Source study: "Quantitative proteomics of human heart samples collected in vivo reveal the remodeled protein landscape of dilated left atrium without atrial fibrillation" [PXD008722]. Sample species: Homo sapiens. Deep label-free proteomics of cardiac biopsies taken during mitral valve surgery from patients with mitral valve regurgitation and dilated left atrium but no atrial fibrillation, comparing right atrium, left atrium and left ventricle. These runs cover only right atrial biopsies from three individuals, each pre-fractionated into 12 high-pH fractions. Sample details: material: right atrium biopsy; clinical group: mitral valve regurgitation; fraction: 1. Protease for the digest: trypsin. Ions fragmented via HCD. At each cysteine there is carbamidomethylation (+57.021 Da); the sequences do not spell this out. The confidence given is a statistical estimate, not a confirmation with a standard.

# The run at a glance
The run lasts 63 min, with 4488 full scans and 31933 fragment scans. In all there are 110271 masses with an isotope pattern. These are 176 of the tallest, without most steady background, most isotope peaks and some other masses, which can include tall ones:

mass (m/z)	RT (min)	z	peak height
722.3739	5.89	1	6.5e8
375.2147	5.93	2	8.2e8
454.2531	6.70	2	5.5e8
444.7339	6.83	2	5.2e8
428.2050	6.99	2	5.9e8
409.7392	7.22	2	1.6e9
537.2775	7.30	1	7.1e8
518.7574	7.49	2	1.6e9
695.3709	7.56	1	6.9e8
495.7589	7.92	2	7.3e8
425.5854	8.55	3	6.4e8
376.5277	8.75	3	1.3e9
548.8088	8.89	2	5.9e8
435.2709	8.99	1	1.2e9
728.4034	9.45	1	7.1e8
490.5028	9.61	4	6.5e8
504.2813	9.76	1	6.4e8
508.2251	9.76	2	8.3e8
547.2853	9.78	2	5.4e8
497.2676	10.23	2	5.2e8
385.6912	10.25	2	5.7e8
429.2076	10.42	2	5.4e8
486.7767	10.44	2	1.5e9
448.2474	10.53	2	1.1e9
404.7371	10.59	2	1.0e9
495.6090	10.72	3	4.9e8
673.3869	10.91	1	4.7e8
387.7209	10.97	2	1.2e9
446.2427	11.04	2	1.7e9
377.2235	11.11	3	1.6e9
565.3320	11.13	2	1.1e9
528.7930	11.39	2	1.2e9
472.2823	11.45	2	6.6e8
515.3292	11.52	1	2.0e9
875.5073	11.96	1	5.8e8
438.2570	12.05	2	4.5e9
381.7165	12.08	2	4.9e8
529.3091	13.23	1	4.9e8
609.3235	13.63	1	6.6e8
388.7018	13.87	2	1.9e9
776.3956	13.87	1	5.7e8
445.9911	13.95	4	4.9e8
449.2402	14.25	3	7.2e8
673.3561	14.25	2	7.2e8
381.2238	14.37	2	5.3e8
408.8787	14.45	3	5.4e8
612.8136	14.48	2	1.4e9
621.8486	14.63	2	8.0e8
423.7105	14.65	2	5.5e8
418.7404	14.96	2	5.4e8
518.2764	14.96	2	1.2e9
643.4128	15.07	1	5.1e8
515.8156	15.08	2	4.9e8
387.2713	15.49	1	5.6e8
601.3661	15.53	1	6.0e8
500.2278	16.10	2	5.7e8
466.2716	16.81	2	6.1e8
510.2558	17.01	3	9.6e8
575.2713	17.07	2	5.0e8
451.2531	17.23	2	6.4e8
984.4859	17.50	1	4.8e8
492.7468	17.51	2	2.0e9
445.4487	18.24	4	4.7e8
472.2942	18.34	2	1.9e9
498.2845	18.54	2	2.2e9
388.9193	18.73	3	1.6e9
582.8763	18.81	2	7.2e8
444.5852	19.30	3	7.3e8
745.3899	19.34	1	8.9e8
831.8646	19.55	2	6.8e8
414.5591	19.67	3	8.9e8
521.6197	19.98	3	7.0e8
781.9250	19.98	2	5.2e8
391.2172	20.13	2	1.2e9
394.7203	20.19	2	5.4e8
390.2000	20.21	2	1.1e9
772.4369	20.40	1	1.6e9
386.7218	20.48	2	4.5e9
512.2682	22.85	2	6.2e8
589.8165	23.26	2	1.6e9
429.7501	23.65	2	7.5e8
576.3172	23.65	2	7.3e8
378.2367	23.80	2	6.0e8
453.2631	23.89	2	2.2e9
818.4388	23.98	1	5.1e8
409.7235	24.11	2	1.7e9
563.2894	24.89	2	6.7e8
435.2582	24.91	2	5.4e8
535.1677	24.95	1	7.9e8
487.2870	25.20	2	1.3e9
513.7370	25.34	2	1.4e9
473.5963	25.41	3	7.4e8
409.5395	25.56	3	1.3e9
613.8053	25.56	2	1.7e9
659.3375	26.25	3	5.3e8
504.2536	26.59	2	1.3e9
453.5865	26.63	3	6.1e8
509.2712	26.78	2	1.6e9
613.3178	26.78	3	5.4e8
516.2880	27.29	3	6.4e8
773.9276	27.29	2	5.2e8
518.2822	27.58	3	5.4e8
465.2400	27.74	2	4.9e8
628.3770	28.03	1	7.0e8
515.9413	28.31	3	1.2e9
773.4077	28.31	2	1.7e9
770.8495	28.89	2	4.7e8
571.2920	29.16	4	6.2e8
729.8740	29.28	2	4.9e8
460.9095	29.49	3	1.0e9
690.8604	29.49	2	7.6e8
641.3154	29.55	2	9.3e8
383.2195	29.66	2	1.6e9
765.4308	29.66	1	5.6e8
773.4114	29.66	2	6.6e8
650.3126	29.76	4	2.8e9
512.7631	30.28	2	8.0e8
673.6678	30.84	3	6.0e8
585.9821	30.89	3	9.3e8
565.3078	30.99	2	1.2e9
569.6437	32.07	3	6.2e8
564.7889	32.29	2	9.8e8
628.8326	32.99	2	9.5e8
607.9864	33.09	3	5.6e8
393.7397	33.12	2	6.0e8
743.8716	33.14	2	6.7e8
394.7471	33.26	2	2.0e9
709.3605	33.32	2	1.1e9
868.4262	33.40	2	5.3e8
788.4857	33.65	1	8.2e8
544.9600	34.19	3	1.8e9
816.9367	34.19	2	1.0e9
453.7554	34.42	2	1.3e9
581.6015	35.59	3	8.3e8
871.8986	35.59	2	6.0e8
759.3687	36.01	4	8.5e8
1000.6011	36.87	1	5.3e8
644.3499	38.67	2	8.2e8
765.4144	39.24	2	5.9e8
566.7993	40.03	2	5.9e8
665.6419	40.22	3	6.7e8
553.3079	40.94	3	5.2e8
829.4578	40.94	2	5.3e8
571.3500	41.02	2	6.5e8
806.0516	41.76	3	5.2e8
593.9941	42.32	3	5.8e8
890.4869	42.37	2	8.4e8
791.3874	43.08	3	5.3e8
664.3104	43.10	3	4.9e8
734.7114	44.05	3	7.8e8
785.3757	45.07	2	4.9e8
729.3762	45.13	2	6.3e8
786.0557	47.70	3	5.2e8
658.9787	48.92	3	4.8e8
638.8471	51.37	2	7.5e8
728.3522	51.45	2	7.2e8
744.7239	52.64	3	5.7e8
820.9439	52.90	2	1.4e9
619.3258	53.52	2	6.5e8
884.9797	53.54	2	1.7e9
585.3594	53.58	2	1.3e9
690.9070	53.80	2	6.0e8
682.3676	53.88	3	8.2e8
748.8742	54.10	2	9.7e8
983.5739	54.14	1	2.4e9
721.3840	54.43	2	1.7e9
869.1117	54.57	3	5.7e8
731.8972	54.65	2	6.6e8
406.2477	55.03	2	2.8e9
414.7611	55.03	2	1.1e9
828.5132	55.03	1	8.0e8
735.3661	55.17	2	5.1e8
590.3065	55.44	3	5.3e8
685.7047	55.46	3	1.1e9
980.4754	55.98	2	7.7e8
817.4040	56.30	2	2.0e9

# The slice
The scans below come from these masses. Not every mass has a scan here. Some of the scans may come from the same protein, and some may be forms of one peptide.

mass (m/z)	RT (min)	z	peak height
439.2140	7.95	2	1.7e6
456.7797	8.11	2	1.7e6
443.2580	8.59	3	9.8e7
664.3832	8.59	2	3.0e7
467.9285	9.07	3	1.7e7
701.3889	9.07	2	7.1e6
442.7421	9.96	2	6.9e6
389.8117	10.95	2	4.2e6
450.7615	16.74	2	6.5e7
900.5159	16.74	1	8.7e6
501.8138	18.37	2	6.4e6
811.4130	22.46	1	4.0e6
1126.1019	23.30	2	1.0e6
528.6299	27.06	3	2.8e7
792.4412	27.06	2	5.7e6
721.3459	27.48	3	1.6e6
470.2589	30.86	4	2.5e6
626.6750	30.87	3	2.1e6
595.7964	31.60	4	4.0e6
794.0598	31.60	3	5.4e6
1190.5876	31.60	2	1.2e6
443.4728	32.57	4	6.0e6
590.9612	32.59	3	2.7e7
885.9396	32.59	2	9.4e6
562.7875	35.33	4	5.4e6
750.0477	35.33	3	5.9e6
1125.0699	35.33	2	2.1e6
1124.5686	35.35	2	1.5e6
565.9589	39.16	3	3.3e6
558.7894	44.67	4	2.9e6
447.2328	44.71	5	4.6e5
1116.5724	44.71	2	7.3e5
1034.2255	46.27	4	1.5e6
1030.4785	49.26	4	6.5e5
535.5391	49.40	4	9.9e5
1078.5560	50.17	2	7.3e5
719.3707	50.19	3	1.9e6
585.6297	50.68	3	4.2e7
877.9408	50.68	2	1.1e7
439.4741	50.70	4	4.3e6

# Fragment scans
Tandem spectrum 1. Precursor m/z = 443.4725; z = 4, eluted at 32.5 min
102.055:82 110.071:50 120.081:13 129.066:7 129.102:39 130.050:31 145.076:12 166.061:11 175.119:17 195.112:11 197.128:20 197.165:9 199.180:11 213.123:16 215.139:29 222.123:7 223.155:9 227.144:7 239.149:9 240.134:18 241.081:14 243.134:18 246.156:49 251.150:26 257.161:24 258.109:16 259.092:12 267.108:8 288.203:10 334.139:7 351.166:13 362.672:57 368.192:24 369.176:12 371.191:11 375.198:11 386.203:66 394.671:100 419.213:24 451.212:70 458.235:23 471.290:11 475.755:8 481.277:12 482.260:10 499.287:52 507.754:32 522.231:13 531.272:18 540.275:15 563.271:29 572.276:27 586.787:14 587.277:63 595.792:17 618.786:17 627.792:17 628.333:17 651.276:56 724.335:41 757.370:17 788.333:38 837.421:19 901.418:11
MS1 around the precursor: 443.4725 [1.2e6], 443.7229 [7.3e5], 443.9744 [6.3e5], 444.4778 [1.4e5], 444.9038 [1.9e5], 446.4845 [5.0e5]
Candidate sequences:
1. KQELEEILHEM[+15.9949]EAR (very high)
Source protein: Myosin-11 (MYH11, P35749)
Assignments:
102.055  immonium E
110.071  immonium H
120.081  b2-H2O++
175.119  y1
215.139  int(EL-CO)
223.155  int(LH-CO)
239.149  b2-H2O
240.134  b2-NH3
241.081  int(EE-H2O)
243.134  int(EL)
246.156  y2
251.150  int(LH)
257.161  b2
258.109  int(QE)
259.092  int(EE)
267.108  int(HE)
362.672  y6-CH4SO++
368.192  b3-H2O
369.176  b3-NH3
371.191  int(QEL)
375.198  y3
386.203  b3
394.671  y6++
419.213  y7-CH4SO++
451.212  y7++
458.235  y4-CH4SO
471.290  a4
475.755  y8-CH4SO++
481.277  b4-H2O
482.260  b4-NH3
499.287  b4
507.754  y8++
522.231  y4
540.275  y9-CH4SO++
563.271  y9-H2O++
572.276  y9++
587.277  y5-CH4SO
627.792  y10-H2O++
628.333  b5
651.276  y5
724.335  y6-CH4SO
757.370  b6
788.333  y6
837.421  y7-CH4SO
901.418  y7

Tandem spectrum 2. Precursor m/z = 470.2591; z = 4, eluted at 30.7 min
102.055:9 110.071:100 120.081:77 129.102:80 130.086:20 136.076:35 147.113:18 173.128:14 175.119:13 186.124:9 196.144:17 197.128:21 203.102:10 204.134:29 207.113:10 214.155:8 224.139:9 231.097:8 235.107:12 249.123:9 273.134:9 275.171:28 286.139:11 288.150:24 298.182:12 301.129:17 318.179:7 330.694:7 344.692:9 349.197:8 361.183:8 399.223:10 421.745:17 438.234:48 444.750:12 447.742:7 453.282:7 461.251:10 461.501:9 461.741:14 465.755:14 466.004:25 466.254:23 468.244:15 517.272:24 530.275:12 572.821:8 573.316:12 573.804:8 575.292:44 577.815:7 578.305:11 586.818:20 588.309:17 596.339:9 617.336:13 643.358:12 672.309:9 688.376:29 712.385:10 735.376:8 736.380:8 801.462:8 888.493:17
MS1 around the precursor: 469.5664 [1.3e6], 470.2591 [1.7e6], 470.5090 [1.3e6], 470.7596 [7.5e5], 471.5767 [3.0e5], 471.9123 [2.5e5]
Candidate sequences:
1. QLKDKTEFSIIHYAGK (very high)
Source protein: Myosin-11 (MYH11, P35749)
Assignments:
102.055  immonium E
110.071  immonium H
120.081  immonium F
129.102  y1-H2O
130.086  y1-NH3
136.076  immonium Y
147.113  y1
186.124  y2-H2O
203.102  int(TE-CO)
204.134  y2
207.113  int(FS-CO)
214.155  a2
224.139  b2-H2O
231.097  int(TE)
235.107  int(FS)
273.134  int(HY-CO)
275.171  y3
288.150  y5++
298.182  b5-H2O++
301.129  int(HY)
344.692  y6++
349.197  b6-NH3++
438.234  y4
444.750  y8++
465.755  precursor-H2O++++
466.004  precursor-NH3++++
466.254  precursor-NH3++++ M+1
468.244  b4-NH3
530.275  b9-H2O++
573.804  y10-H2O++
575.292  y5
586.818  b10-H2O++
596.339  b5-NH3
643.358  b11-H2O++
688.376  y6
712.385  b12-NH3++
801.462  y7
888.493  y8

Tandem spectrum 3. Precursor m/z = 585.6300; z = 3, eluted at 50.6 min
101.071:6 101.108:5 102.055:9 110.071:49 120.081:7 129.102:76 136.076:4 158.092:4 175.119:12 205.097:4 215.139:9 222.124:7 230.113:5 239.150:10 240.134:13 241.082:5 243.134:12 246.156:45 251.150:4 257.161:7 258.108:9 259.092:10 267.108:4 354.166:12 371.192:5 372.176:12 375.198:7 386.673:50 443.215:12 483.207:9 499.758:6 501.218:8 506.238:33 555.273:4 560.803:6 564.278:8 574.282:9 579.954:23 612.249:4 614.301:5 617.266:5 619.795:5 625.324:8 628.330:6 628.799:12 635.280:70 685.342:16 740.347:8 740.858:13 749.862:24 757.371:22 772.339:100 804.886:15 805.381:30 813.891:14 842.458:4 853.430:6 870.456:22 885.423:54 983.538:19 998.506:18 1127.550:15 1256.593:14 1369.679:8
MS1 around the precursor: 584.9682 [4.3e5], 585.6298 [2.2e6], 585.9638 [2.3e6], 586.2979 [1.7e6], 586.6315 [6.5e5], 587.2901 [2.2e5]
Against scan 1, the neutral mass is about 15.99 Da lighter. Recurring here: scan 1's b2, b5, b6, y1, y2 and y3. Moved by the same mass, divided by the ion's charge: that scan's y4 to 506.238, y5 to 635.280, y6 to 772.339, y6++ to 386.673, y7 to 885.423.
Candidate sequences:
1. KQELEEILHEMEAR (very high)
Source protein: Myosin-11 (MYH11, P35749)
Assignments:
101.071  immonium Q
101.108  a1
102.055  immonium E
110.071  immonium H
120.081  b2-H2O++
158.092  y1-NH3
175.119  y1
215.139  int(EL-CO)
230.113  int(QE-CO)
239.150  b2-H2O
240.134  b2-NH3
241.082  int(EE-H2O)
243.134  int(EL)
246.156  y2
251.150  int(LH)
257.161  b2
258.108  int(QE)
259.092  int(EE)
267.108  int(HE)
354.166  int(ELE-H2O)
371.192  int(QEL)
372.176  int(ELE)
375.198  y3
386.673  y6++
443.215  y7++
499.758  y8++
501.218  int(ELEE)
506.238  y4
555.273  y9-H2O++
560.803  b9++
564.278  y9++
579.954  precursor-NH3+++
617.266  y5-H2O
619.795  y10-H2O++
625.324  b10++
628.330  b5
628.799  y10++
635.280  y5
685.342  y11++
740.347  b6-NH3
740.858  y12-H2O++
749.862  y12++
757.371  b6
772.339  y6
804.886  y13-H2O++
805.381  y13-NH3++
813.891  y13++
842.458  a7
853.430  b7-NH3
870.456  b7
885.423  y7
983.538  b8
998.506  y8
1127.550  y9
1256.593  y10
1369.679  y11

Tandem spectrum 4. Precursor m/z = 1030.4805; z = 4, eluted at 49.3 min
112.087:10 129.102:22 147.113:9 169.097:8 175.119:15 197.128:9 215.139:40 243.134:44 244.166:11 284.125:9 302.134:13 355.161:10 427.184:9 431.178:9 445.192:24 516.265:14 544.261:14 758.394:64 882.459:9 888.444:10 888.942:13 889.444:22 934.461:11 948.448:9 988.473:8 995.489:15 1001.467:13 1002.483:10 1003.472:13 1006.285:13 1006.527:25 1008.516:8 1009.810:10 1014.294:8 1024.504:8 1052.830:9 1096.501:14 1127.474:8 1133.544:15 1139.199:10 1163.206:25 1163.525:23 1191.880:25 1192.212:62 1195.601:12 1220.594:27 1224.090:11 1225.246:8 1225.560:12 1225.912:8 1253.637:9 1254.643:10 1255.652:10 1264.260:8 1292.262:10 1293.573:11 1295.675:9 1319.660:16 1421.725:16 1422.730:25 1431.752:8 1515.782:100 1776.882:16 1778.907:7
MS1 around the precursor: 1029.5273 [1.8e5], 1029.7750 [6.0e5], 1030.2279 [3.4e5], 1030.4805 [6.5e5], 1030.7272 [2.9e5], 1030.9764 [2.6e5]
Candidate sequences:
1. LESDVSAQMEYCRTPCTVSCNIPVVSGKECEEIIR with an M+2 precursor (high)
Source protein: Fibrinogen beta chain (FGB, P02675)
Assignments:
112.087  immonium R-NH3
175.119  y1
197.128  int(PV)
215.139  a2
243.134  b2
284.125  int(SDV-H2O)
302.134  int(SDV)
427.184  b4-H2O
431.178  int(ESDV)
445.192  b4
516.265  a5
544.261  b5
758.394  y13++
948.448  y7
995.489  y17++
1009.810  y25+++
1052.830  y26+++
1096.501  y27+++
1139.199  y28+++
1191.880  y30+++
1192.212  y30+++ M+1
1220.594  y10
1224.090  y21++
1292.262  y33+++
1319.660  y11
1515.782  y13

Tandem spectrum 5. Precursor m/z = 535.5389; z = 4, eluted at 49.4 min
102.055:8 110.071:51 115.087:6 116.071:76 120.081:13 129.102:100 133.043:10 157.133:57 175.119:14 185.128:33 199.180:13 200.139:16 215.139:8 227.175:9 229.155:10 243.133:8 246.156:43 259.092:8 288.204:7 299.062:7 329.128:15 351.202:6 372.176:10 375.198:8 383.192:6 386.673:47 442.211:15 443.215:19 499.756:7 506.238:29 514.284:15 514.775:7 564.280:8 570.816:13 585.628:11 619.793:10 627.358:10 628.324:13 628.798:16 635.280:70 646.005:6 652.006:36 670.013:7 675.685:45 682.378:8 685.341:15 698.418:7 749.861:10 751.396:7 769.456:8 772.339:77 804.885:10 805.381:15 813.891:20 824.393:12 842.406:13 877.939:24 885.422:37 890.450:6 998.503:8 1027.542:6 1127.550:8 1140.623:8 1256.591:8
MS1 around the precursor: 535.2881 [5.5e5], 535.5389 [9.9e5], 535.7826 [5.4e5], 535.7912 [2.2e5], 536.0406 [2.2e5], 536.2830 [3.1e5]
Candidate sequences:
1. LAAKKQELEEILHEMEAR with an M+1 precursor (very high)
Source protein: Myosin-11 (MYH11, P35749)
Assignments:
102.055  immonium E
110.071  immonium H
157.133  a2
175.119  y1
185.128  b2
199.180  int(IL-CO)
200.139  int(AK)
215.139  int(EL-CO)
227.175  int(IL)
243.133  int(EL)
246.156  y2
259.092  int(EE)
372.176  int(ELE)
375.198  y3
386.673  y6++
443.215  y7++
499.756  y8++
506.238  y4
564.280  y9++
570.816  b10++
585.628  y14+++
619.793  y10-H2O++
627.358  b11++
628.324  y15+++
628.798  y10++
635.280  y5
652.006  y16+++
675.685  y17+++
685.341  y11++
749.861  y12++
769.456  b7
772.339  y6
804.885  y13-H2O++
805.381  y13-NH3++
813.891  y13++
877.939  y14++
885.422  y7
998.503  y8
1127.550  y9
1140.623  b10
1256.591  y10

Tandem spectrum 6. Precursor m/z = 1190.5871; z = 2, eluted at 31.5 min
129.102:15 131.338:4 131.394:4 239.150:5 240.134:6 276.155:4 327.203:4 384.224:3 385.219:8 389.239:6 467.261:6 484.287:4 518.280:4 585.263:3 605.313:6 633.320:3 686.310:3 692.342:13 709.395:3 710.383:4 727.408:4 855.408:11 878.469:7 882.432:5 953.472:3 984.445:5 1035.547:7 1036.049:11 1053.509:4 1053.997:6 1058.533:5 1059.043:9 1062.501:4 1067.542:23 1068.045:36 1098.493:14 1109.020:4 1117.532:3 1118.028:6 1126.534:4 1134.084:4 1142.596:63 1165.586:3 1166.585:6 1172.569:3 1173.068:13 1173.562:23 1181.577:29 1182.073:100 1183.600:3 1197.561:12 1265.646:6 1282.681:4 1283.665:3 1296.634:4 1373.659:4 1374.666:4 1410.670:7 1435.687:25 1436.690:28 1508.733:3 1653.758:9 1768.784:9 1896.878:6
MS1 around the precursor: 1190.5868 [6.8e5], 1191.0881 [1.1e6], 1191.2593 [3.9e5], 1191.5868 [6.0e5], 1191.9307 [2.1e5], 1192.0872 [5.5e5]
Candidate sequences:
1. QKQVKDNENVVNEYSSELEK (very high)
Source protein: Fibrinogen beta chain (FGB, P02675)
Assignments:
129.102  y1-H2O
239.150  b2-H2O
240.134  b2-NH3
276.155  y2
385.219  b3
389.239  y3
467.261  b4-NH3
484.287  b4
518.280  y4
605.313  y5
692.342  y6
709.395  b6-H2O
710.383  b6-NH3
727.408  b6
855.408  y7
953.472  b8-NH3
984.445  y8
1053.509  y18-H2O++
1053.997  y18-NH3++
1062.501  y18++
1098.493  y9
1109.020  b19-NH3++
1117.532  b19++
1118.028  b19++ M+1
1165.586  b10-H2O
1166.585  b10-NH3
1181.577  precursor-H2O++
1182.073  precursor-NH3++
1183.600  b10
1197.561  y10
1265.646  b11-NH3
1282.681  b11
1296.634  y11
1410.670  y12
1508.733  b13-NH3
1653.758  y14
1768.784  y15
1896.878  y16

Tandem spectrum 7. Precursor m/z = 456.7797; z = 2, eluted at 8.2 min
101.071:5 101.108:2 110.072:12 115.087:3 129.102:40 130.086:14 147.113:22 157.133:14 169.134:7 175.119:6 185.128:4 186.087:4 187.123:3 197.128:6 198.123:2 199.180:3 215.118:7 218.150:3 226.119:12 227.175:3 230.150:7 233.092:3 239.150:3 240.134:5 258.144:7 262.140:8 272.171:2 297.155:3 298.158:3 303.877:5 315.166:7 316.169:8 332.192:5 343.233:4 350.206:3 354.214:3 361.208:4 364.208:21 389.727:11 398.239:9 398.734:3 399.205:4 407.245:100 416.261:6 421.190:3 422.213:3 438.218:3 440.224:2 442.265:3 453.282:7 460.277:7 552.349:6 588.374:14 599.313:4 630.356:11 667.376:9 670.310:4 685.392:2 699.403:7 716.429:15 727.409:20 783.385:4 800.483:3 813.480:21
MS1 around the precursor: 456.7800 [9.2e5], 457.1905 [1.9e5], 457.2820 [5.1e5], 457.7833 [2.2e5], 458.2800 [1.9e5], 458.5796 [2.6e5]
Candidate sequences:
1. VPQKVVDK (very high)
Source protein: (3R)-3-hydroxyacyl-CoA dehydrogenase (HSD17B8, Q92506)
Assignments:
101.071  immonium Q
101.108  immonium K
129.102  y1-H2O
130.086  y1-NH3
147.113  y1
169.134  a2
197.128  b2
198.123  int(PQ-CO)
226.119  int(PQ)
262.140  y2
350.206  y6-NH3++
354.214  int(PQK)
361.208  y3
398.239  y7-H2O++
398.734  y7-NH3++
407.245  y7++
442.265  y4-H2O
453.282  b4
460.277  y4
552.349  b5
588.374  y5
667.376  int(PQKVVD)
699.403  y6-NH3
716.429  y6
813.480  y7

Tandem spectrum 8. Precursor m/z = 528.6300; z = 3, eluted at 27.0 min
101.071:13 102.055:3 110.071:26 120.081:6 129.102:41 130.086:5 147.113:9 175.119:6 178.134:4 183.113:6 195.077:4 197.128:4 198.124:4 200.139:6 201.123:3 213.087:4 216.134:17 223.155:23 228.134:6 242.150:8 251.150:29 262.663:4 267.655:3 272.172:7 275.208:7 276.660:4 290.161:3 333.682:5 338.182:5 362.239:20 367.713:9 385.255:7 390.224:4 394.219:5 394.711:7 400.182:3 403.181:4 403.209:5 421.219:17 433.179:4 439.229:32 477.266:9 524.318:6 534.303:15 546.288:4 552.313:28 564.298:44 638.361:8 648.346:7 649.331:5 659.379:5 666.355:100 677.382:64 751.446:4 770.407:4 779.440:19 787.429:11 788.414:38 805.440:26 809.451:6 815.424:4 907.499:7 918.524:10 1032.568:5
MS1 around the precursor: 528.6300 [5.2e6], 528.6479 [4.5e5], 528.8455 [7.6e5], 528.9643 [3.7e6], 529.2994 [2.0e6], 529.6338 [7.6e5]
Candidate sequences:
1. HISTLNIQLSDSKK (very high)
Source protein: Myosin-11 (MYH11, P35749)
Assignments:
101.071  immonium Q
110.071  immonium H
129.102  y1-H2O
130.086  y1-NH3
147.113  y1
183.113  int(IS-H2O)
198.124  int(SK-H2O)
200.139  int(LN-CO)
201.123  int(IS)
216.134  int(SK)
223.155  a2
228.134  int(LN)
242.150  int(IQ)
251.150  b2
267.655  b5-H2O++
275.208  y2
276.660  b5++
333.682  b6++
338.182  b3
362.239  y3
390.224  b7++
394.219  y7-H2O++
394.711  y7-NH3++
403.181  int(LSDS)
421.219  b4-H2O
439.229  b4
477.266  y4
524.318  a5
534.303  b5-H2O
546.288  y5-H2O
552.313  b5
564.298  y5
638.361  a6
648.346  b6-H2O
649.331  b6-NH3
666.355  b6
677.382  y6
751.446  a7
779.440  b7
787.429  y7-H2O
788.414  y7-NH3
805.440  y7
907.499  b8
918.524  y8
1032.568  y9

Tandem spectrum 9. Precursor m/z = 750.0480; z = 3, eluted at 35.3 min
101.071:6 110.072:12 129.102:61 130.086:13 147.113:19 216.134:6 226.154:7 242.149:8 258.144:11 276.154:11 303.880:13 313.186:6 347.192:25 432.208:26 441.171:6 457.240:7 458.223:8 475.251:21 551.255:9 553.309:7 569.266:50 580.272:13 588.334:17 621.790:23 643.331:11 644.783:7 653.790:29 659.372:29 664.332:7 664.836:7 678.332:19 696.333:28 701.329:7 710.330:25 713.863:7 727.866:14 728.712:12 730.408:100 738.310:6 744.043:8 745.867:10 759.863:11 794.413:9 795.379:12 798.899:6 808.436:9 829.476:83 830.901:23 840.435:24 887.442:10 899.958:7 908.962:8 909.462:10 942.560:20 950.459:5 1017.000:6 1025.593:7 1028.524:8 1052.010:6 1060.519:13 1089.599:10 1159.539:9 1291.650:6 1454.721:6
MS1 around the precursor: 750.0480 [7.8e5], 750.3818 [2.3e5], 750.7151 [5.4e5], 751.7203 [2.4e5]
Candidate sequences:
1. KSTDHPKYSDM[+15.9949]IVAAIQAEK (very high)
Source protein: Histone H1.0 (H1-0, P07305)
Assignments:
101.071  immonium Q
110.072  immonium H
129.102  y1-H2O
130.086  y1-NH3
147.113  y1
216.134  b2
226.154  int(PK)
242.149  int(IQ)
258.144  y2-H2O
276.154  y2
313.186  int(AIQ)
347.192  y3
432.208  b4
441.171  int(STDH)
457.240  y4-H2O
458.223  y4-NH3
475.251  y4
551.255  b5-H2O
569.266  b5
580.272  b10++
588.334  y5
644.783  b11-H2O++
653.790  b11++
659.372  y6
678.332  y18+++
701.329  b12-H2O++
710.330  b12++
727.866  y13++
728.712  precursor-CH4SO+++
730.408  y7
738.310  int(PKYSDM[+15.9949])
744.043  precursor-H2O+++
759.863  b13++
794.413  b7
795.379  b14++
808.436  y15-CH4SO++
829.476  y8
830.901  b15++
840.435  y15++
887.442  b16++
899.958  y16-H2O++
908.962  y16++
909.462  y16++ M+1
942.560  y9
1017.000  y18++
1025.593  y10-CH4SO
1028.524  y19-CH4SO++
1052.010  y19-NH3++
1060.519  y19++
1089.599  y10
1159.539  b10
1291.650  y12
1454.721  y13

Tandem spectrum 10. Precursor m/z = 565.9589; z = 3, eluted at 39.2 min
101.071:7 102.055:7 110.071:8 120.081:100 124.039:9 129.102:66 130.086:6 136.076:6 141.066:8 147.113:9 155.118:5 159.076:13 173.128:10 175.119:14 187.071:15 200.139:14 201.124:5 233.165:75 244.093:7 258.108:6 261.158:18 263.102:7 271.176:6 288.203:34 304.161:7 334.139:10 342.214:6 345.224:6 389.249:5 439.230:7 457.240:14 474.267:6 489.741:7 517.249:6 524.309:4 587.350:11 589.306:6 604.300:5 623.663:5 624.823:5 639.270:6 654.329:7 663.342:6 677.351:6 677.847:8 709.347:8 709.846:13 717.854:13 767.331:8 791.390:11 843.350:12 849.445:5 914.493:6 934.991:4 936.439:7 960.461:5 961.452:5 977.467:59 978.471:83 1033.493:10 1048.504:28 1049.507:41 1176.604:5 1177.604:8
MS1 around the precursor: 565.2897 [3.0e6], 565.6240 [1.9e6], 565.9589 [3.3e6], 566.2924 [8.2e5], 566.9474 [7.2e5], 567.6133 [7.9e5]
Candidate sequences:
1. FLQDTIEEM[+15.9949]ALKNK (high)
Source protein: Mitochondrial proton/calcium exchanger protein (LETM1, O95202)
Assignments:
101.071  immonium Q
102.055  immonium E
120.081  immonium F
129.102  y1-H2O
130.086  y1-NH3
147.113  y1
233.165  a2
261.158  b2
389.249  y3
489.741  y8++
654.329  y11++
709.347  b12-H2O++
709.846  b12-NH3++
849.445  y7
914.493  y8-CH4SO
961.452  y8-NH3

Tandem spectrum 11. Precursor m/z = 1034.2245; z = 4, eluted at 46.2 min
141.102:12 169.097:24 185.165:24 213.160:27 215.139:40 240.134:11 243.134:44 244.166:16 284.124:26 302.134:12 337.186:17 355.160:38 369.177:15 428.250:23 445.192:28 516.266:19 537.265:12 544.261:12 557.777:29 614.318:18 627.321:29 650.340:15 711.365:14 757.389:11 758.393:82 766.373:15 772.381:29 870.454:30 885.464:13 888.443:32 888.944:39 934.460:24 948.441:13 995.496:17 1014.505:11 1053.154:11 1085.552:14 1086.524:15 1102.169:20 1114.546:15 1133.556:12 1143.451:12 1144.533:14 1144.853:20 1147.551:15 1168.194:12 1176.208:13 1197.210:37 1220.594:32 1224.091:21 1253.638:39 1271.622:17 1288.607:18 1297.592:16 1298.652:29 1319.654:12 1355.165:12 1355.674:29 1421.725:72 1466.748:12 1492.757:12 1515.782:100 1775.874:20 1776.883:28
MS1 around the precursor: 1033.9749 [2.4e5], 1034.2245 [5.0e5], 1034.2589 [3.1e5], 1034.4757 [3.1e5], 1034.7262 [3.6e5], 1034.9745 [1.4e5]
Candidate sequences:
1. LESDVSAQM[+15.9949]EYCRTPCTVSCNIPVVSGKECEEIIR with an M+1 precursor (high)
Source protein: Fibrinogen beta chain (FGB, P02675)
Assignments:
215.139  a2
243.134  b2
284.124  int(SDV-H2O)
302.134  int(SDV)
445.192  b4
516.266  a5
544.261  b5
758.393  y13++
948.441  y7
995.496  y17++
1133.556  y9
1144.533  y28+++
1168.194  y29+++
1197.210  y30+++
1220.594  y10
1224.091  y21++
1297.592  y33+++
1319.654  y11
1515.782  y13

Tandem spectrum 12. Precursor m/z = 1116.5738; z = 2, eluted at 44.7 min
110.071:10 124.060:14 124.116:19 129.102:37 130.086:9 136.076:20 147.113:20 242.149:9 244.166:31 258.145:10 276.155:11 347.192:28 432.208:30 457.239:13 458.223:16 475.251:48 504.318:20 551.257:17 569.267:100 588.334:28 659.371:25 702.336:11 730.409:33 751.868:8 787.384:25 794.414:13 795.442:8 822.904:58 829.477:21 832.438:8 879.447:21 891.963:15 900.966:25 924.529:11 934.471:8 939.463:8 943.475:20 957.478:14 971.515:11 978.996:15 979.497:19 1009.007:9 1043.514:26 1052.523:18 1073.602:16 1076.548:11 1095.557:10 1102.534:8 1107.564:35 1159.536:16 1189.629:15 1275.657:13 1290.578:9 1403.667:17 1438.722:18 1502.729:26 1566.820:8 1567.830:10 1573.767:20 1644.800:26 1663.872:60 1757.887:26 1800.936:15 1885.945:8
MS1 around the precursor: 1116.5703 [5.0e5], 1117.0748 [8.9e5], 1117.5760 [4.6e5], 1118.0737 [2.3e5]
Compared with scan 9, this peptide measures about 15.99 Da lighter. Recurring here: scan 9's y1, y2, y3, y4, y5, y6, y7 and y8. Shifted by that mass, divided by the ion's charge: that scan's b12++ to 702.336, b13++ to 751.868, b14++ to 787.384, b15++ to 822.904, b16++ to 879.447.
Candidate sequences:
1. KSTDHPKYSDMIVAAIQAEK (very high)
Source protein: Histone H1.0 (H1-0, P07305)
Assignments:
110.071  immonium H
129.102  y1-H2O
130.086  y1-NH3
136.076  immonium Y
147.113  y1
242.149  int(IQ)
258.145  y2-H2O
276.155  y2
347.192  y3
432.208  b4
457.239  y4-H2O
458.223  y4-NH3
475.251  y4
551.257  b5-H2O
569.267  b5
588.334  y5
659.371  y6
702.336  b12++
730.409  y7
751.868  b13++
787.384  b14++
794.414  b7
822.904  b15++
829.477  y8
832.438  y15++
879.447  b16++
891.963  y16-H2O++
900.966  y16++
934.471  b17-H2O++
939.463  b8-H2O
943.475  b17++
957.478  b8
978.996  b18++
979.497  b18++ M+1
1009.007  y18++
1043.514  b19++
1052.523  y19++
1073.602  y10
1107.564  precursor-H2O++
1159.536  b10
1275.657  y12
1290.578  b11
1403.667  b12
1438.722  y13
1502.729  b13
1566.820  y14
1567.830  y14 M+1
1573.767  b14
1644.800  b15
1663.872  y15
1757.887  b16
1800.936  y16
1885.945  b17

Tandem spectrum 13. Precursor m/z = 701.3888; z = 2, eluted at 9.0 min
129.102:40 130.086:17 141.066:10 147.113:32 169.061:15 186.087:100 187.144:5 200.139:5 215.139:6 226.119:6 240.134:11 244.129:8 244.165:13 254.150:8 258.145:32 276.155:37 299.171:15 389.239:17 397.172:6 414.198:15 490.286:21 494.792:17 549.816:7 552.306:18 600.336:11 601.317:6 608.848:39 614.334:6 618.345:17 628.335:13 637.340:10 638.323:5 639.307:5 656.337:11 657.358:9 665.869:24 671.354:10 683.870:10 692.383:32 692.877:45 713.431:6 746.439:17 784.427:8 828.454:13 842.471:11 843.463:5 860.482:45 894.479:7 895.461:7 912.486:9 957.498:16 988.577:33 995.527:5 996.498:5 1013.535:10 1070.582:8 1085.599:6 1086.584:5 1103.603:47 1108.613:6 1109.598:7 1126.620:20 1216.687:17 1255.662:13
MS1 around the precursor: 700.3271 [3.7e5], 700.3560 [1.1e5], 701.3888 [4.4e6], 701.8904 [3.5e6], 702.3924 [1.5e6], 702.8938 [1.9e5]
Candidate sequences:
1. ANLDKNKQTLEK (very high)
Source protein: Myosin-11 (MYH11, P35749)
Assignments:
129.102  y1-H2O
130.086  y1-NH3
147.113  y1
169.061  b2-NH3
186.087  b2
187.144  int(TL-CO)
215.139  int(TL)
244.129  int(DK)
258.145  y2-H2O
276.155  y2
299.171  b3
389.239  y3
397.172  b4-NH3
414.198  b4
490.286  y4
494.792  y8++
552.306  y9++
600.336  y5-H2O
601.317  y5-NH3
608.848  y10++
618.345  y5
628.335  b11++
638.323  b6-H2O
639.307  b6-NH3
656.337  b6
657.358  y11-NH3++
665.869  y11++
692.383  precursor-H2O++
692.877  precursor-NH3++
746.439  y6
784.427  b7
842.471  y7-H2O
843.463  y7-NH3
860.482  y7
894.479  b8-H2O
895.461  b8-NH3
912.486  b8
988.577  y8
995.527  b9-H2O
1013.535  b9
1085.599  y9-H2O
1086.584  y9-NH3
1103.603  y9
1108.613  b10-H2O
1109.598  b10-NH3
1126.620  b10
1216.687  y10
1255.662  b11

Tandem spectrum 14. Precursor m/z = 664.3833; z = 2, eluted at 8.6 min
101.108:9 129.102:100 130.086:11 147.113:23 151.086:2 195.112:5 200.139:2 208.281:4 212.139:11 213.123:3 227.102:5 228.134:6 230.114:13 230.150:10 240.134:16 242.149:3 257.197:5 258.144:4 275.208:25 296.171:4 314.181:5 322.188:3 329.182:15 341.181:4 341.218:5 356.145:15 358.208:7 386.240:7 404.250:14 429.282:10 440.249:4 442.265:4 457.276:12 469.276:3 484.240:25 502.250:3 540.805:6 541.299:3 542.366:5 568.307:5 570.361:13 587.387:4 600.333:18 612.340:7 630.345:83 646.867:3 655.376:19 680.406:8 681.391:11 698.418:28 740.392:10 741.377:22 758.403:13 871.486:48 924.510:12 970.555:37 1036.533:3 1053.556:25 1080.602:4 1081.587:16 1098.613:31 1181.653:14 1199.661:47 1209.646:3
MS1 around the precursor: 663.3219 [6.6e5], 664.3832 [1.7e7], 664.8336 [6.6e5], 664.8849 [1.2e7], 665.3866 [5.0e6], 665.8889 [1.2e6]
Candidate sequences:
1. KTQVLQPEEKK (very high)
Source protein: Mitochondrial inner membrane m-AAA protease component AFG3L2 (AFG3L2, Q9Y4W6)
Assignments:
101.108  a1
129.102  y1-H2O
130.086  y1-NH3
147.113  y1
200.139  int(QV-CO)
212.139  b2-H2O
213.123  b2-NH3
227.102  int(PE)
228.134  int(QV)
230.114  int(TQ)
230.150  b2
240.134  int(EK-H2O)
242.149  int(LQ)
257.197  y2-H2O
258.144  int(EK)
275.208  y2
329.182  int(TQV)
341.181  b3-NH3
341.218  int(QVL)
356.145  int(PEE)
358.208  b3
386.240  y3-H2O
404.250  y3
429.282  a4
440.249  b4-NH3
442.265  int(TQVL)
457.276  b4
469.276  int(QVLQ)
484.240  int(PEEK)
540.805  y9-H2O++
541.299  y9-NH3++
542.366  a5
570.361  b5
600.333  y10++
612.340  y5-H2O
630.345  y5
655.376  precursor-H2O++
680.406  b6-H2O
681.391  b6-NH3
698.418  b6
740.392  y6-H2O
741.377  y6-NH3
758.403  y6
871.486  y7
924.510  b8
970.555  y8
1036.533  b9-NH3
1053.556  b9
1080.602  y9-H2O
1081.587  y9-NH3
1098.613  y9
1181.653  b10
1199.661  y10

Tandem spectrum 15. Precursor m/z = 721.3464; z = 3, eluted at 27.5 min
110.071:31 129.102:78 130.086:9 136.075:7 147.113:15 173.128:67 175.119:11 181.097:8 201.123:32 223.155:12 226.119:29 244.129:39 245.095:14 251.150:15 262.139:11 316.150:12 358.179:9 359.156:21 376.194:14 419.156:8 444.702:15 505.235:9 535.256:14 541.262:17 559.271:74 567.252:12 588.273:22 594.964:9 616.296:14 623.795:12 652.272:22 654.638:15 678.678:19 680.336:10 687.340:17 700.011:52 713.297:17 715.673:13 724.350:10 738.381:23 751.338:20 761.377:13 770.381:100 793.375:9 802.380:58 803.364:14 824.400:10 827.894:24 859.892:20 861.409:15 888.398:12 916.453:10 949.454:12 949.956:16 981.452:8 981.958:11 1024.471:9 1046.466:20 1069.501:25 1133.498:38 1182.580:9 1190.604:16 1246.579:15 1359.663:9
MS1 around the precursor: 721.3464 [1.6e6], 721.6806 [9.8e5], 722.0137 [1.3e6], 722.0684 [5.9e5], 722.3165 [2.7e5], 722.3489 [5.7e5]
Candidate sequences:
1. SLDKDPM[+15.9949]LLSGTHVM[+15.9949]EGSGR (very high)
Source protein: Plasma membrane calcium-transporting ATPase 4 (ATP2B4, P23634)
Assignments:
110.071  immonium H
173.128  a2
175.119  y1
201.123  b2
244.129  int(DK)
245.095  int(PM[+15.9949])
316.150  b3
358.179  y4-H2O
359.156  int(DKD)
376.194  y4
444.702  y8++
505.235  y5
535.256  y11-CH4SO++
541.262  b5-H2O
559.271  b5
567.252  y11++
588.273  y6-CH4SO
616.296  y17+++
623.795  y12++
652.272  y6
654.638  y18+++
680.336  y13++
687.340  y7-CH4SO
700.011  precursor-CH4SO+++
715.673  precursor-NH3+++
751.338  y7
770.381  y15-CH4SO++
793.375  y15-H2O++
802.380  y15++
803.364  b7
824.400  y8-CH4SO
827.894  y16-CH4SO++
859.892  y16++
888.398  y8
949.454  y18-CH4SO++
949.956  y18-CH4SO++ M+1
981.452  y18++
981.958  y18++ M+1
1046.466  y10
1069.501  y11-CH4SO
1133.498  y11
1182.580  y12-CH4SO
1246.579  y12
1359.663  y13

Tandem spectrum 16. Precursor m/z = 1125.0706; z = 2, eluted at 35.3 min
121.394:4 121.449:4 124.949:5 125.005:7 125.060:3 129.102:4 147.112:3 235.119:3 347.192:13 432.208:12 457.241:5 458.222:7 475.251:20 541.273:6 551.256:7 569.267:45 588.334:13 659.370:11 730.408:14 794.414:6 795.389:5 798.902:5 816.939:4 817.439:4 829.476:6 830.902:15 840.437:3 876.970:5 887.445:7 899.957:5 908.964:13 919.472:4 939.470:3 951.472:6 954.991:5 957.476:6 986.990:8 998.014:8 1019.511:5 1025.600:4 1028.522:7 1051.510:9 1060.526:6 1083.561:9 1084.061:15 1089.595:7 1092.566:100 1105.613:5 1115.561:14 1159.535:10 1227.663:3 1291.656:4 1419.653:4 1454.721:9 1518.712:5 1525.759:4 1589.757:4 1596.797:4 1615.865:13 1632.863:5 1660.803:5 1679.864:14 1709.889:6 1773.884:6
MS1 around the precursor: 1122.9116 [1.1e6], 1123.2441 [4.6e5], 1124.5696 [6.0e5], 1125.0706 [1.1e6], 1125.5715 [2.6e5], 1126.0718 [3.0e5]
Candidate sequences:
1. KSTDHPKYSDM[+15.9949]IVAAIQAEK with an M+1 precursor (very high)
Source protein: Histone H1.0 (H1-0, P07305)
Assignments:
129.102  y1-H2O
147.112  y1
235.119  int(HP)
347.192  y3
432.208  b4
457.241  y4-H2O
458.222  y4-NH3
475.251  y4
541.273  a5
551.256  b5-H2O
569.267  b5
588.334  y5
659.370  y6
730.408  y7
794.414  b7
795.389  b14++
829.476  y8
830.902  b15++
840.437  y15++
876.970  y16-CH4SO++
887.445  b16++
899.957  y16-H2O++
908.964  y16++
939.470  b8-H2O
951.472  b17++
957.476  b8
986.990  b18++
1025.600  y10-CH4SO
1028.522  y19-CH4SO++
1051.510  b19++
1060.526  y19++
1089.595  y10
1092.566  precursor-CH4SO++
1115.561  precursor-H2O++
1159.535  b10
1227.663  y12-CH4SO
1291.656  y12
1419.653  b12
1454.721  y13
1518.712  b13
1525.759  b14-CH4SO
1589.757  b14
1596.797  b15-CH4SO
1615.865  y15-CH4SO
1660.803  b15
1679.864  y15
1709.889  b16-CH4SO
1773.884  b16

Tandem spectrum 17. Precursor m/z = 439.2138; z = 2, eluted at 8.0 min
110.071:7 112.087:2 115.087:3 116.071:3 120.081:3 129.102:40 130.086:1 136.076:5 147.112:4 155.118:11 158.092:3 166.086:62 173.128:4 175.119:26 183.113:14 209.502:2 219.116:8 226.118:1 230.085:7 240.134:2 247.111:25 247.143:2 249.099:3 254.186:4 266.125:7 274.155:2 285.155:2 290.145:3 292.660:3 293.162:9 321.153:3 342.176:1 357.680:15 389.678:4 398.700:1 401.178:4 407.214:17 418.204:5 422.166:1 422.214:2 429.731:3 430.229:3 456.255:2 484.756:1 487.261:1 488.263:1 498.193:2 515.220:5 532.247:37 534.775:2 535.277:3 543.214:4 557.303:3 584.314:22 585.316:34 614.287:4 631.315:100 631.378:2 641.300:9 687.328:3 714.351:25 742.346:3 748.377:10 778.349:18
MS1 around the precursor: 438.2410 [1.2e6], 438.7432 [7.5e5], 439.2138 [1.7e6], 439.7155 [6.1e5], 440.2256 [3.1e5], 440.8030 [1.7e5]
Candidate sequences:
1. VM[+15.9949]VNQDR (very high)
Source protein: Kinesin-like protein KIF21A (KIF21A, Q7Z4S6)
Assignments:
112.087  immonium R-NH3
158.092  y1-NH3
175.119  y1
183.113  b2-CH4SO
219.116  a2
247.111  b2
290.145  y2
342.176  int(VNQ)
357.680  y6-CH4SO++
389.678  y6++
401.178  y3-NH3
407.214  precursor-CH4SO++
418.204  y3
515.220  y4-NH3
532.247  y4
614.287  y5-NH3
631.315  y5
714.351  y6-CH4SO
778.349  y6

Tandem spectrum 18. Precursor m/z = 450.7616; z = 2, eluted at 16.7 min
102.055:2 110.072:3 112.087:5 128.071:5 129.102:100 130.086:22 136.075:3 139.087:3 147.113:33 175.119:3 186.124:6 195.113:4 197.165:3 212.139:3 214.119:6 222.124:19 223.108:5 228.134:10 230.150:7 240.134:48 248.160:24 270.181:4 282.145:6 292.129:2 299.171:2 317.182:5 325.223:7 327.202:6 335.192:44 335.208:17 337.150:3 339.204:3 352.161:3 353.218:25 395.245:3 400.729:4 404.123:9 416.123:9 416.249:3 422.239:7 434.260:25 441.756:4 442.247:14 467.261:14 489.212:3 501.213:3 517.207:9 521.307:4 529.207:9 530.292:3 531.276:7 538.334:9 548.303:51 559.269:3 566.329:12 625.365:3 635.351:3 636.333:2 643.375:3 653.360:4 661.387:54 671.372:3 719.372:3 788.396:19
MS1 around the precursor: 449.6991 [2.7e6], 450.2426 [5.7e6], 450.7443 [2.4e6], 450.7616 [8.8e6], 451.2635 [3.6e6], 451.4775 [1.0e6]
Candidate sequences:
1. [-17.0265]-QKLNVSTK (very high)
Source protein: Myosin-11 (MYH11, P35749)
Assignments:
129.102  y1-H2O
130.086  y1-NH3
147.113  y1
186.124  int(NV-CO)
212.139  a2
214.119  int(NV)
222.124  b2-H2O
223.108  b2-NH3
228.134  int(LN)
230.150  y2-H2O
240.134  b2
248.160  y2
317.182  y3-H2O
325.223  a3
327.202  int(LNV)
335.192  y3
335.208  b3-H2O
353.218  b3
395.245  y7++
416.249  y4-H2O
434.260  y4
441.756  precursor-H2O++
442.247  precursor-NH3++
467.261  b4
530.292  y5-H2O
531.276  y5-NH3
538.334  a5
548.303  y5
566.329  b5
625.365  a6
635.351  b6-H2O
636.333  b6-NH3
643.375  y6-H2O
653.360  b6
661.387  y6

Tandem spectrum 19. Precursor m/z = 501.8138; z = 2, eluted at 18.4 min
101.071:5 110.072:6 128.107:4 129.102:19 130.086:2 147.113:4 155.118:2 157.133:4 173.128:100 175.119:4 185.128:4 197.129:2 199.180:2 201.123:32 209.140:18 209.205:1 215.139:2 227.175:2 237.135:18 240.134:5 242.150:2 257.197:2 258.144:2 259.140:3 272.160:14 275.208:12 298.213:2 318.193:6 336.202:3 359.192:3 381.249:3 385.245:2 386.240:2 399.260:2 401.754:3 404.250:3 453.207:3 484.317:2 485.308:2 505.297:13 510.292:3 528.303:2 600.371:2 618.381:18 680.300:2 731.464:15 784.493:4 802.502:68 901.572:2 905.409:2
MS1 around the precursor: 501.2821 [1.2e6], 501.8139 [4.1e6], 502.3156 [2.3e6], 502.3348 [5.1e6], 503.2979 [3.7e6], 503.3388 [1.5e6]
Candidate sequences:
1. TVALLTEKK (very high)
Source protein: Mitochondrial inner membrane m-AAA protease component AFG3L2 (AFG3L2, Q9Y4W6)
Assignments:
129.102  y1-H2O
130.086  y1-NH3
147.113  y1
157.133  int(AL-CO)
173.128  a2
185.128  int(AL)
197.129  int(LT-H2O)
199.180  int(LL-CO)
201.123  b2
215.139  int(LT)
227.175  int(LL)
240.134  int(EK-H2O)
257.197  y2-H2O
258.144  int(EK)
272.160  b3
275.208  y2
298.213  int(ALL)
359.192  int(TEK)
385.245  b4
386.240  y3-H2O
399.260  int(ALLT)
401.754  y7++
404.250  y3
505.297  y4
600.371  y5-H2O
618.381  y5
731.464  y6
784.493  y7-H2O
802.502  y7
901.572  y8

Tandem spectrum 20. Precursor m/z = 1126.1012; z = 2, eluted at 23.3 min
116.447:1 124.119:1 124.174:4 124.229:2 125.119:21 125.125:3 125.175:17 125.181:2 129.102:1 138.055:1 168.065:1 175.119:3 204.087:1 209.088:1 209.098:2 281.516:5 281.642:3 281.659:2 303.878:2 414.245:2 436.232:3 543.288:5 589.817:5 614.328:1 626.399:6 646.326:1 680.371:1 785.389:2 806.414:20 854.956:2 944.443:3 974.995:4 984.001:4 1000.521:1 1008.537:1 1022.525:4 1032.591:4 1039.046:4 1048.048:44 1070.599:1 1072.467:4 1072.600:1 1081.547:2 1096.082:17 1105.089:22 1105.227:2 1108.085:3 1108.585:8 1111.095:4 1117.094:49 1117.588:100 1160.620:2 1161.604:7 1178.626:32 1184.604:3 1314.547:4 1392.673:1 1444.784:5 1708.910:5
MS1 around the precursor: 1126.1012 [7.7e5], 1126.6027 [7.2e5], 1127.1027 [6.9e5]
Candidate sequences:
1. KREEAPSLRP[+15.9949]APPPISGGGYR (very low)
Source protein: Fibrinogen beta chain (FGB, P02675), if the peptide is right
Assignments:
175.119  y1
414.245  b3
543.288  b4
614.328  b5
806.414  y8
854.956  y17++
974.995  y19-H2O++
984.001  y19++
1000.521  y10
1039.046  b20++
1117.094  precursor-H2O++
1117.588  precursor-NH3++
1184.604  y12
1708.910  y17

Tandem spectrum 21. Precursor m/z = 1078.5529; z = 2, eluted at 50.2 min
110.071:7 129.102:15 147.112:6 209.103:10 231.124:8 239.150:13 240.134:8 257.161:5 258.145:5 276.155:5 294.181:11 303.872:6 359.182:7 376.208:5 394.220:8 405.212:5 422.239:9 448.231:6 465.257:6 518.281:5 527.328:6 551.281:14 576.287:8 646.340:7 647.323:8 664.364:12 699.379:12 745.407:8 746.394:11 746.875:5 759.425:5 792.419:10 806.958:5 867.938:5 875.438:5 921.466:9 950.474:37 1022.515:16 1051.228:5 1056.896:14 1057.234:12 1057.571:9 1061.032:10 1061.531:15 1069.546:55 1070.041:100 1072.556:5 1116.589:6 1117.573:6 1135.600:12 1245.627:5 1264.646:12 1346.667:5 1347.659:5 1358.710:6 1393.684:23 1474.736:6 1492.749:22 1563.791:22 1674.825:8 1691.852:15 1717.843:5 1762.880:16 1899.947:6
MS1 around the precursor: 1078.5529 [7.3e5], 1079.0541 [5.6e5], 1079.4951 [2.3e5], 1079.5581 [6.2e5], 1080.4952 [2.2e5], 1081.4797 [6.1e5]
Candidate sequences:
1. QKHAQAVEELTEQLEQFK (very high)
Source protein: Myosin-11 (MYH11, P35749)
Assignments:
110.071  immonium H
129.102  y1-H2O
147.112  y1
209.103  int(HA)
239.150  b2-H2O
240.134  b2-NH3
257.161  b2
294.181  y2
376.208  b3-H2O
394.220  b3
405.212  y3-NH3
422.239  y3
448.231  b4-NH3
465.257  b4
551.281  y4
576.287  b5-NH3
646.340  b6-H2O
647.323  b6-NH3
745.407  b7-H2O
746.394  b7-NH3
746.875  b13++
792.419  y6
867.938  b15++
875.438  b8-NH3
921.466  y7
950.474  y16++
1022.515  y8
1069.546  precursor-H2O++
1070.041  precursor-NH3++
1116.589  b10-H2O
1117.573  b10-NH3
1135.600  y9
1264.646  y10
1346.667  b12-H2O
1347.659  b12-NH3
1393.684  y11
1474.736  b13-H2O
1492.749  b13
1563.791  y13
1674.825  y14-NH3
1691.852  y14
1717.843  b15-NH3
1762.880  y15
1899.947  y16

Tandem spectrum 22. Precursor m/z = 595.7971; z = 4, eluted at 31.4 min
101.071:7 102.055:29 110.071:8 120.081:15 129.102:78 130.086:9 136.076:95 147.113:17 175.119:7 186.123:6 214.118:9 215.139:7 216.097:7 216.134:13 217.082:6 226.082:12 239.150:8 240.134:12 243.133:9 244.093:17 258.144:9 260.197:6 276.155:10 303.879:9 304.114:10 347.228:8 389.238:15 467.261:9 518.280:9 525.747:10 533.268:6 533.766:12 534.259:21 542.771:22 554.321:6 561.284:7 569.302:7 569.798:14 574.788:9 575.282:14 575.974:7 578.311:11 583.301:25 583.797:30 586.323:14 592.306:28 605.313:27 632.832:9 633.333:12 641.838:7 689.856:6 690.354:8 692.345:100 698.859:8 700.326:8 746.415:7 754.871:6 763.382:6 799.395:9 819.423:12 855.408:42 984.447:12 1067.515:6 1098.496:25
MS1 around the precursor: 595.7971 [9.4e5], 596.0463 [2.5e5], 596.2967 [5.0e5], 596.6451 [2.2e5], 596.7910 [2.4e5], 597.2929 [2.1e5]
The same neutral mass as scan 6, in a different charge state and at about the same time. Shared peaks include scan 6's y2, y3, y4, y5, y6, y7, y8 and y9.
Candidate sequences:
1. QKQVKDNENVVNEYSSELEK (very high)
Source protein: Fibrinogen beta chain (FGB, P02675)
Assignments:
101.071  a1
102.055  immonium E
120.081  b2-H2O++
129.102  y1-H2O
130.086  y1-NH3
136.076  immonium Y
147.113  y1
186.123  int(NV-CO)
214.118  int(NV)
215.139  int(EL-CO)
216.097  int(NE-CO)
217.082  int(SE)
226.082  int(NE-H2O)
239.150  b2-H2O
240.134  b2-NH3
243.133  int(EL)
244.093  int(NE)
258.144  y2-H2O
276.155  y2
304.114  int(SSE)
389.238  y3
467.261  b4-NH3
518.280  y4
533.766  b9-H2O++
534.259  b9-NH3++
542.771  b9++
583.301  b10-H2O++
583.797  b10-NH3++
592.306  b10++
605.313  y5
632.832  b11-H2O++
633.333  b11-H2O++ M+1
641.838  b11++
689.856  b12-H2O++
690.354  b12-NH3++
692.345  y6
698.859  b12++
754.871  b13-NH3++
763.382  b13++
855.408  y7
984.447  y8
1067.515  b9-NH3
1098.496  y9

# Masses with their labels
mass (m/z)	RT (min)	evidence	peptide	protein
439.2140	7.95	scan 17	VM[+15.9949]VNQDR	KIF21A
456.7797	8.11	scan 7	VPQKVVDK	HSD17B8
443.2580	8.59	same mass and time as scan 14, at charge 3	KTQVLQPEEKK	AFG3L2
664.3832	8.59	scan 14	KTQVLQPEEKK	AFG3L2
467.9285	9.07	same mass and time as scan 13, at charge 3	ANLDKNKQTLEK	MYH11
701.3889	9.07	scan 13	ANLDKNKQTLEK	MYH11
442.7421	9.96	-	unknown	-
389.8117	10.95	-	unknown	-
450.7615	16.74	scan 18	[-17.0265]-QKLNVSTK	MYH11
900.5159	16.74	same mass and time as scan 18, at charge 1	[-17.0265]-QKLNVSTK	MYH11
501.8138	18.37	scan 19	TVALLTEKK	AFG3L2
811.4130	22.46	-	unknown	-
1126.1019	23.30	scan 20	KREEAPSLRP[+15.9949]APPPISGGGYR (only a guess)	FGB, if the peptide is right
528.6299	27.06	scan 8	HISTLNIQLSDSKK	MYH11
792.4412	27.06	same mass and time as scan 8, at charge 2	HISTLNIQLSDSKK	MYH11
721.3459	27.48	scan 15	SLDKDPM[+15.9949]LLSGTHVM[+15.9949]EGSGR	ATP2B4
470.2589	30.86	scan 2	QLKDKTEFSIIHYAGK	MYH11
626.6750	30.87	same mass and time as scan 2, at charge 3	QLKDKTEFSIIHYAGK	MYH11
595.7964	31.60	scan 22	QKQVKDNENVVNEYSSELEK	FGB
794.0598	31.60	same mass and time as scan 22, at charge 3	QKQVKDNENVVNEYSSELEK	FGB
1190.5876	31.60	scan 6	QKQVKDNENVVNEYSSELEK	FGB
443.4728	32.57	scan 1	KQELEEILHEM[+15.9949]EAR	MYH11
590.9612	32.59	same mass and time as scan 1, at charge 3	KQELEEILHEM[+15.9949]EAR	MYH11
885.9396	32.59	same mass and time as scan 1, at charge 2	KQELEEILHEM[+15.9949]EAR	MYH11
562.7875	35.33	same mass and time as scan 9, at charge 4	KSTDHPKYSDM[+15.9949]IVAAIQAEK	H1-0
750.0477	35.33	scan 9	KSTDHPKYSDM[+15.9949]IVAAIQAEK	H1-0
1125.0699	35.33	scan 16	KSTDHPKYSDM[+15.9949]IVAAIQAEK with an M+1 precursor	H1-0
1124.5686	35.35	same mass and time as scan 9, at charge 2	KSTDHPKYSDM[+15.9949]IVAAIQAEK	H1-0
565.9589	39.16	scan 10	FLQDTIEEM[+15.9949]ALKNK	LETM1
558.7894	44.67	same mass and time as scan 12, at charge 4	KSTDHPKYSDMIVAAIQAEK	H1-0
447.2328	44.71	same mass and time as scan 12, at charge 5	KSTDHPKYSDMIVAAIQAEK	H1-0
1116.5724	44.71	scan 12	KSTDHPKYSDMIVAAIQAEK	H1-0
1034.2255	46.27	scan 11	LESDVSAQM[+15.9949]EYCRTPCTVSCNIPVVSGKECEEIIR with an M+1 precursor	FGB
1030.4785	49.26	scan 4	LESDVSAQMEYCRTPCTVSCNIPVVSGKECEEIIR with an M+2 precursor	FGB
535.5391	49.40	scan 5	LAAKKQELEEILHEMEAR with an M+1 precursor	MYH11
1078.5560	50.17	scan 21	QKHAQAVEELTEQLEQFK	MYH11
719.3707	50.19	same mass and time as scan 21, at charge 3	QKHAQAVEELTEQLEQFK	MYH11
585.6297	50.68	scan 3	KQELEEILHEMEAR	MYH11
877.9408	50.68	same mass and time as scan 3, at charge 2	KQELEEILHEMEAR	MYH11
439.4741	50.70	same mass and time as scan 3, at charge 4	KQELEEILHEMEAR	MYH11

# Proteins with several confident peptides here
- Scans 1, 2, 3, 5, 8, 13, 18 and 21: 7 peptides of Myosin-11 (MYH11, P35749). These scans cover residues 568-583, 913-930, 1199-1216, 1220-1231, 1330-1337 and 1365-1378 of its 1972 residues.
- Scans 4, 6, 11 and 22: 2 peptides of Fibrinogen beta chain (FGB, P02675). These scans cover residues 159-178 and 212-246 of its 491 residues. Scan 20 may belong here too.
- Scans 14 and 19: 2 peptides of Mitochondrial inner membrane m-AAA protease component AFG3L2 (AFG3L2, Q9Y4W6). These scans cover residues 559-569 and 712-720 of its 797 residues.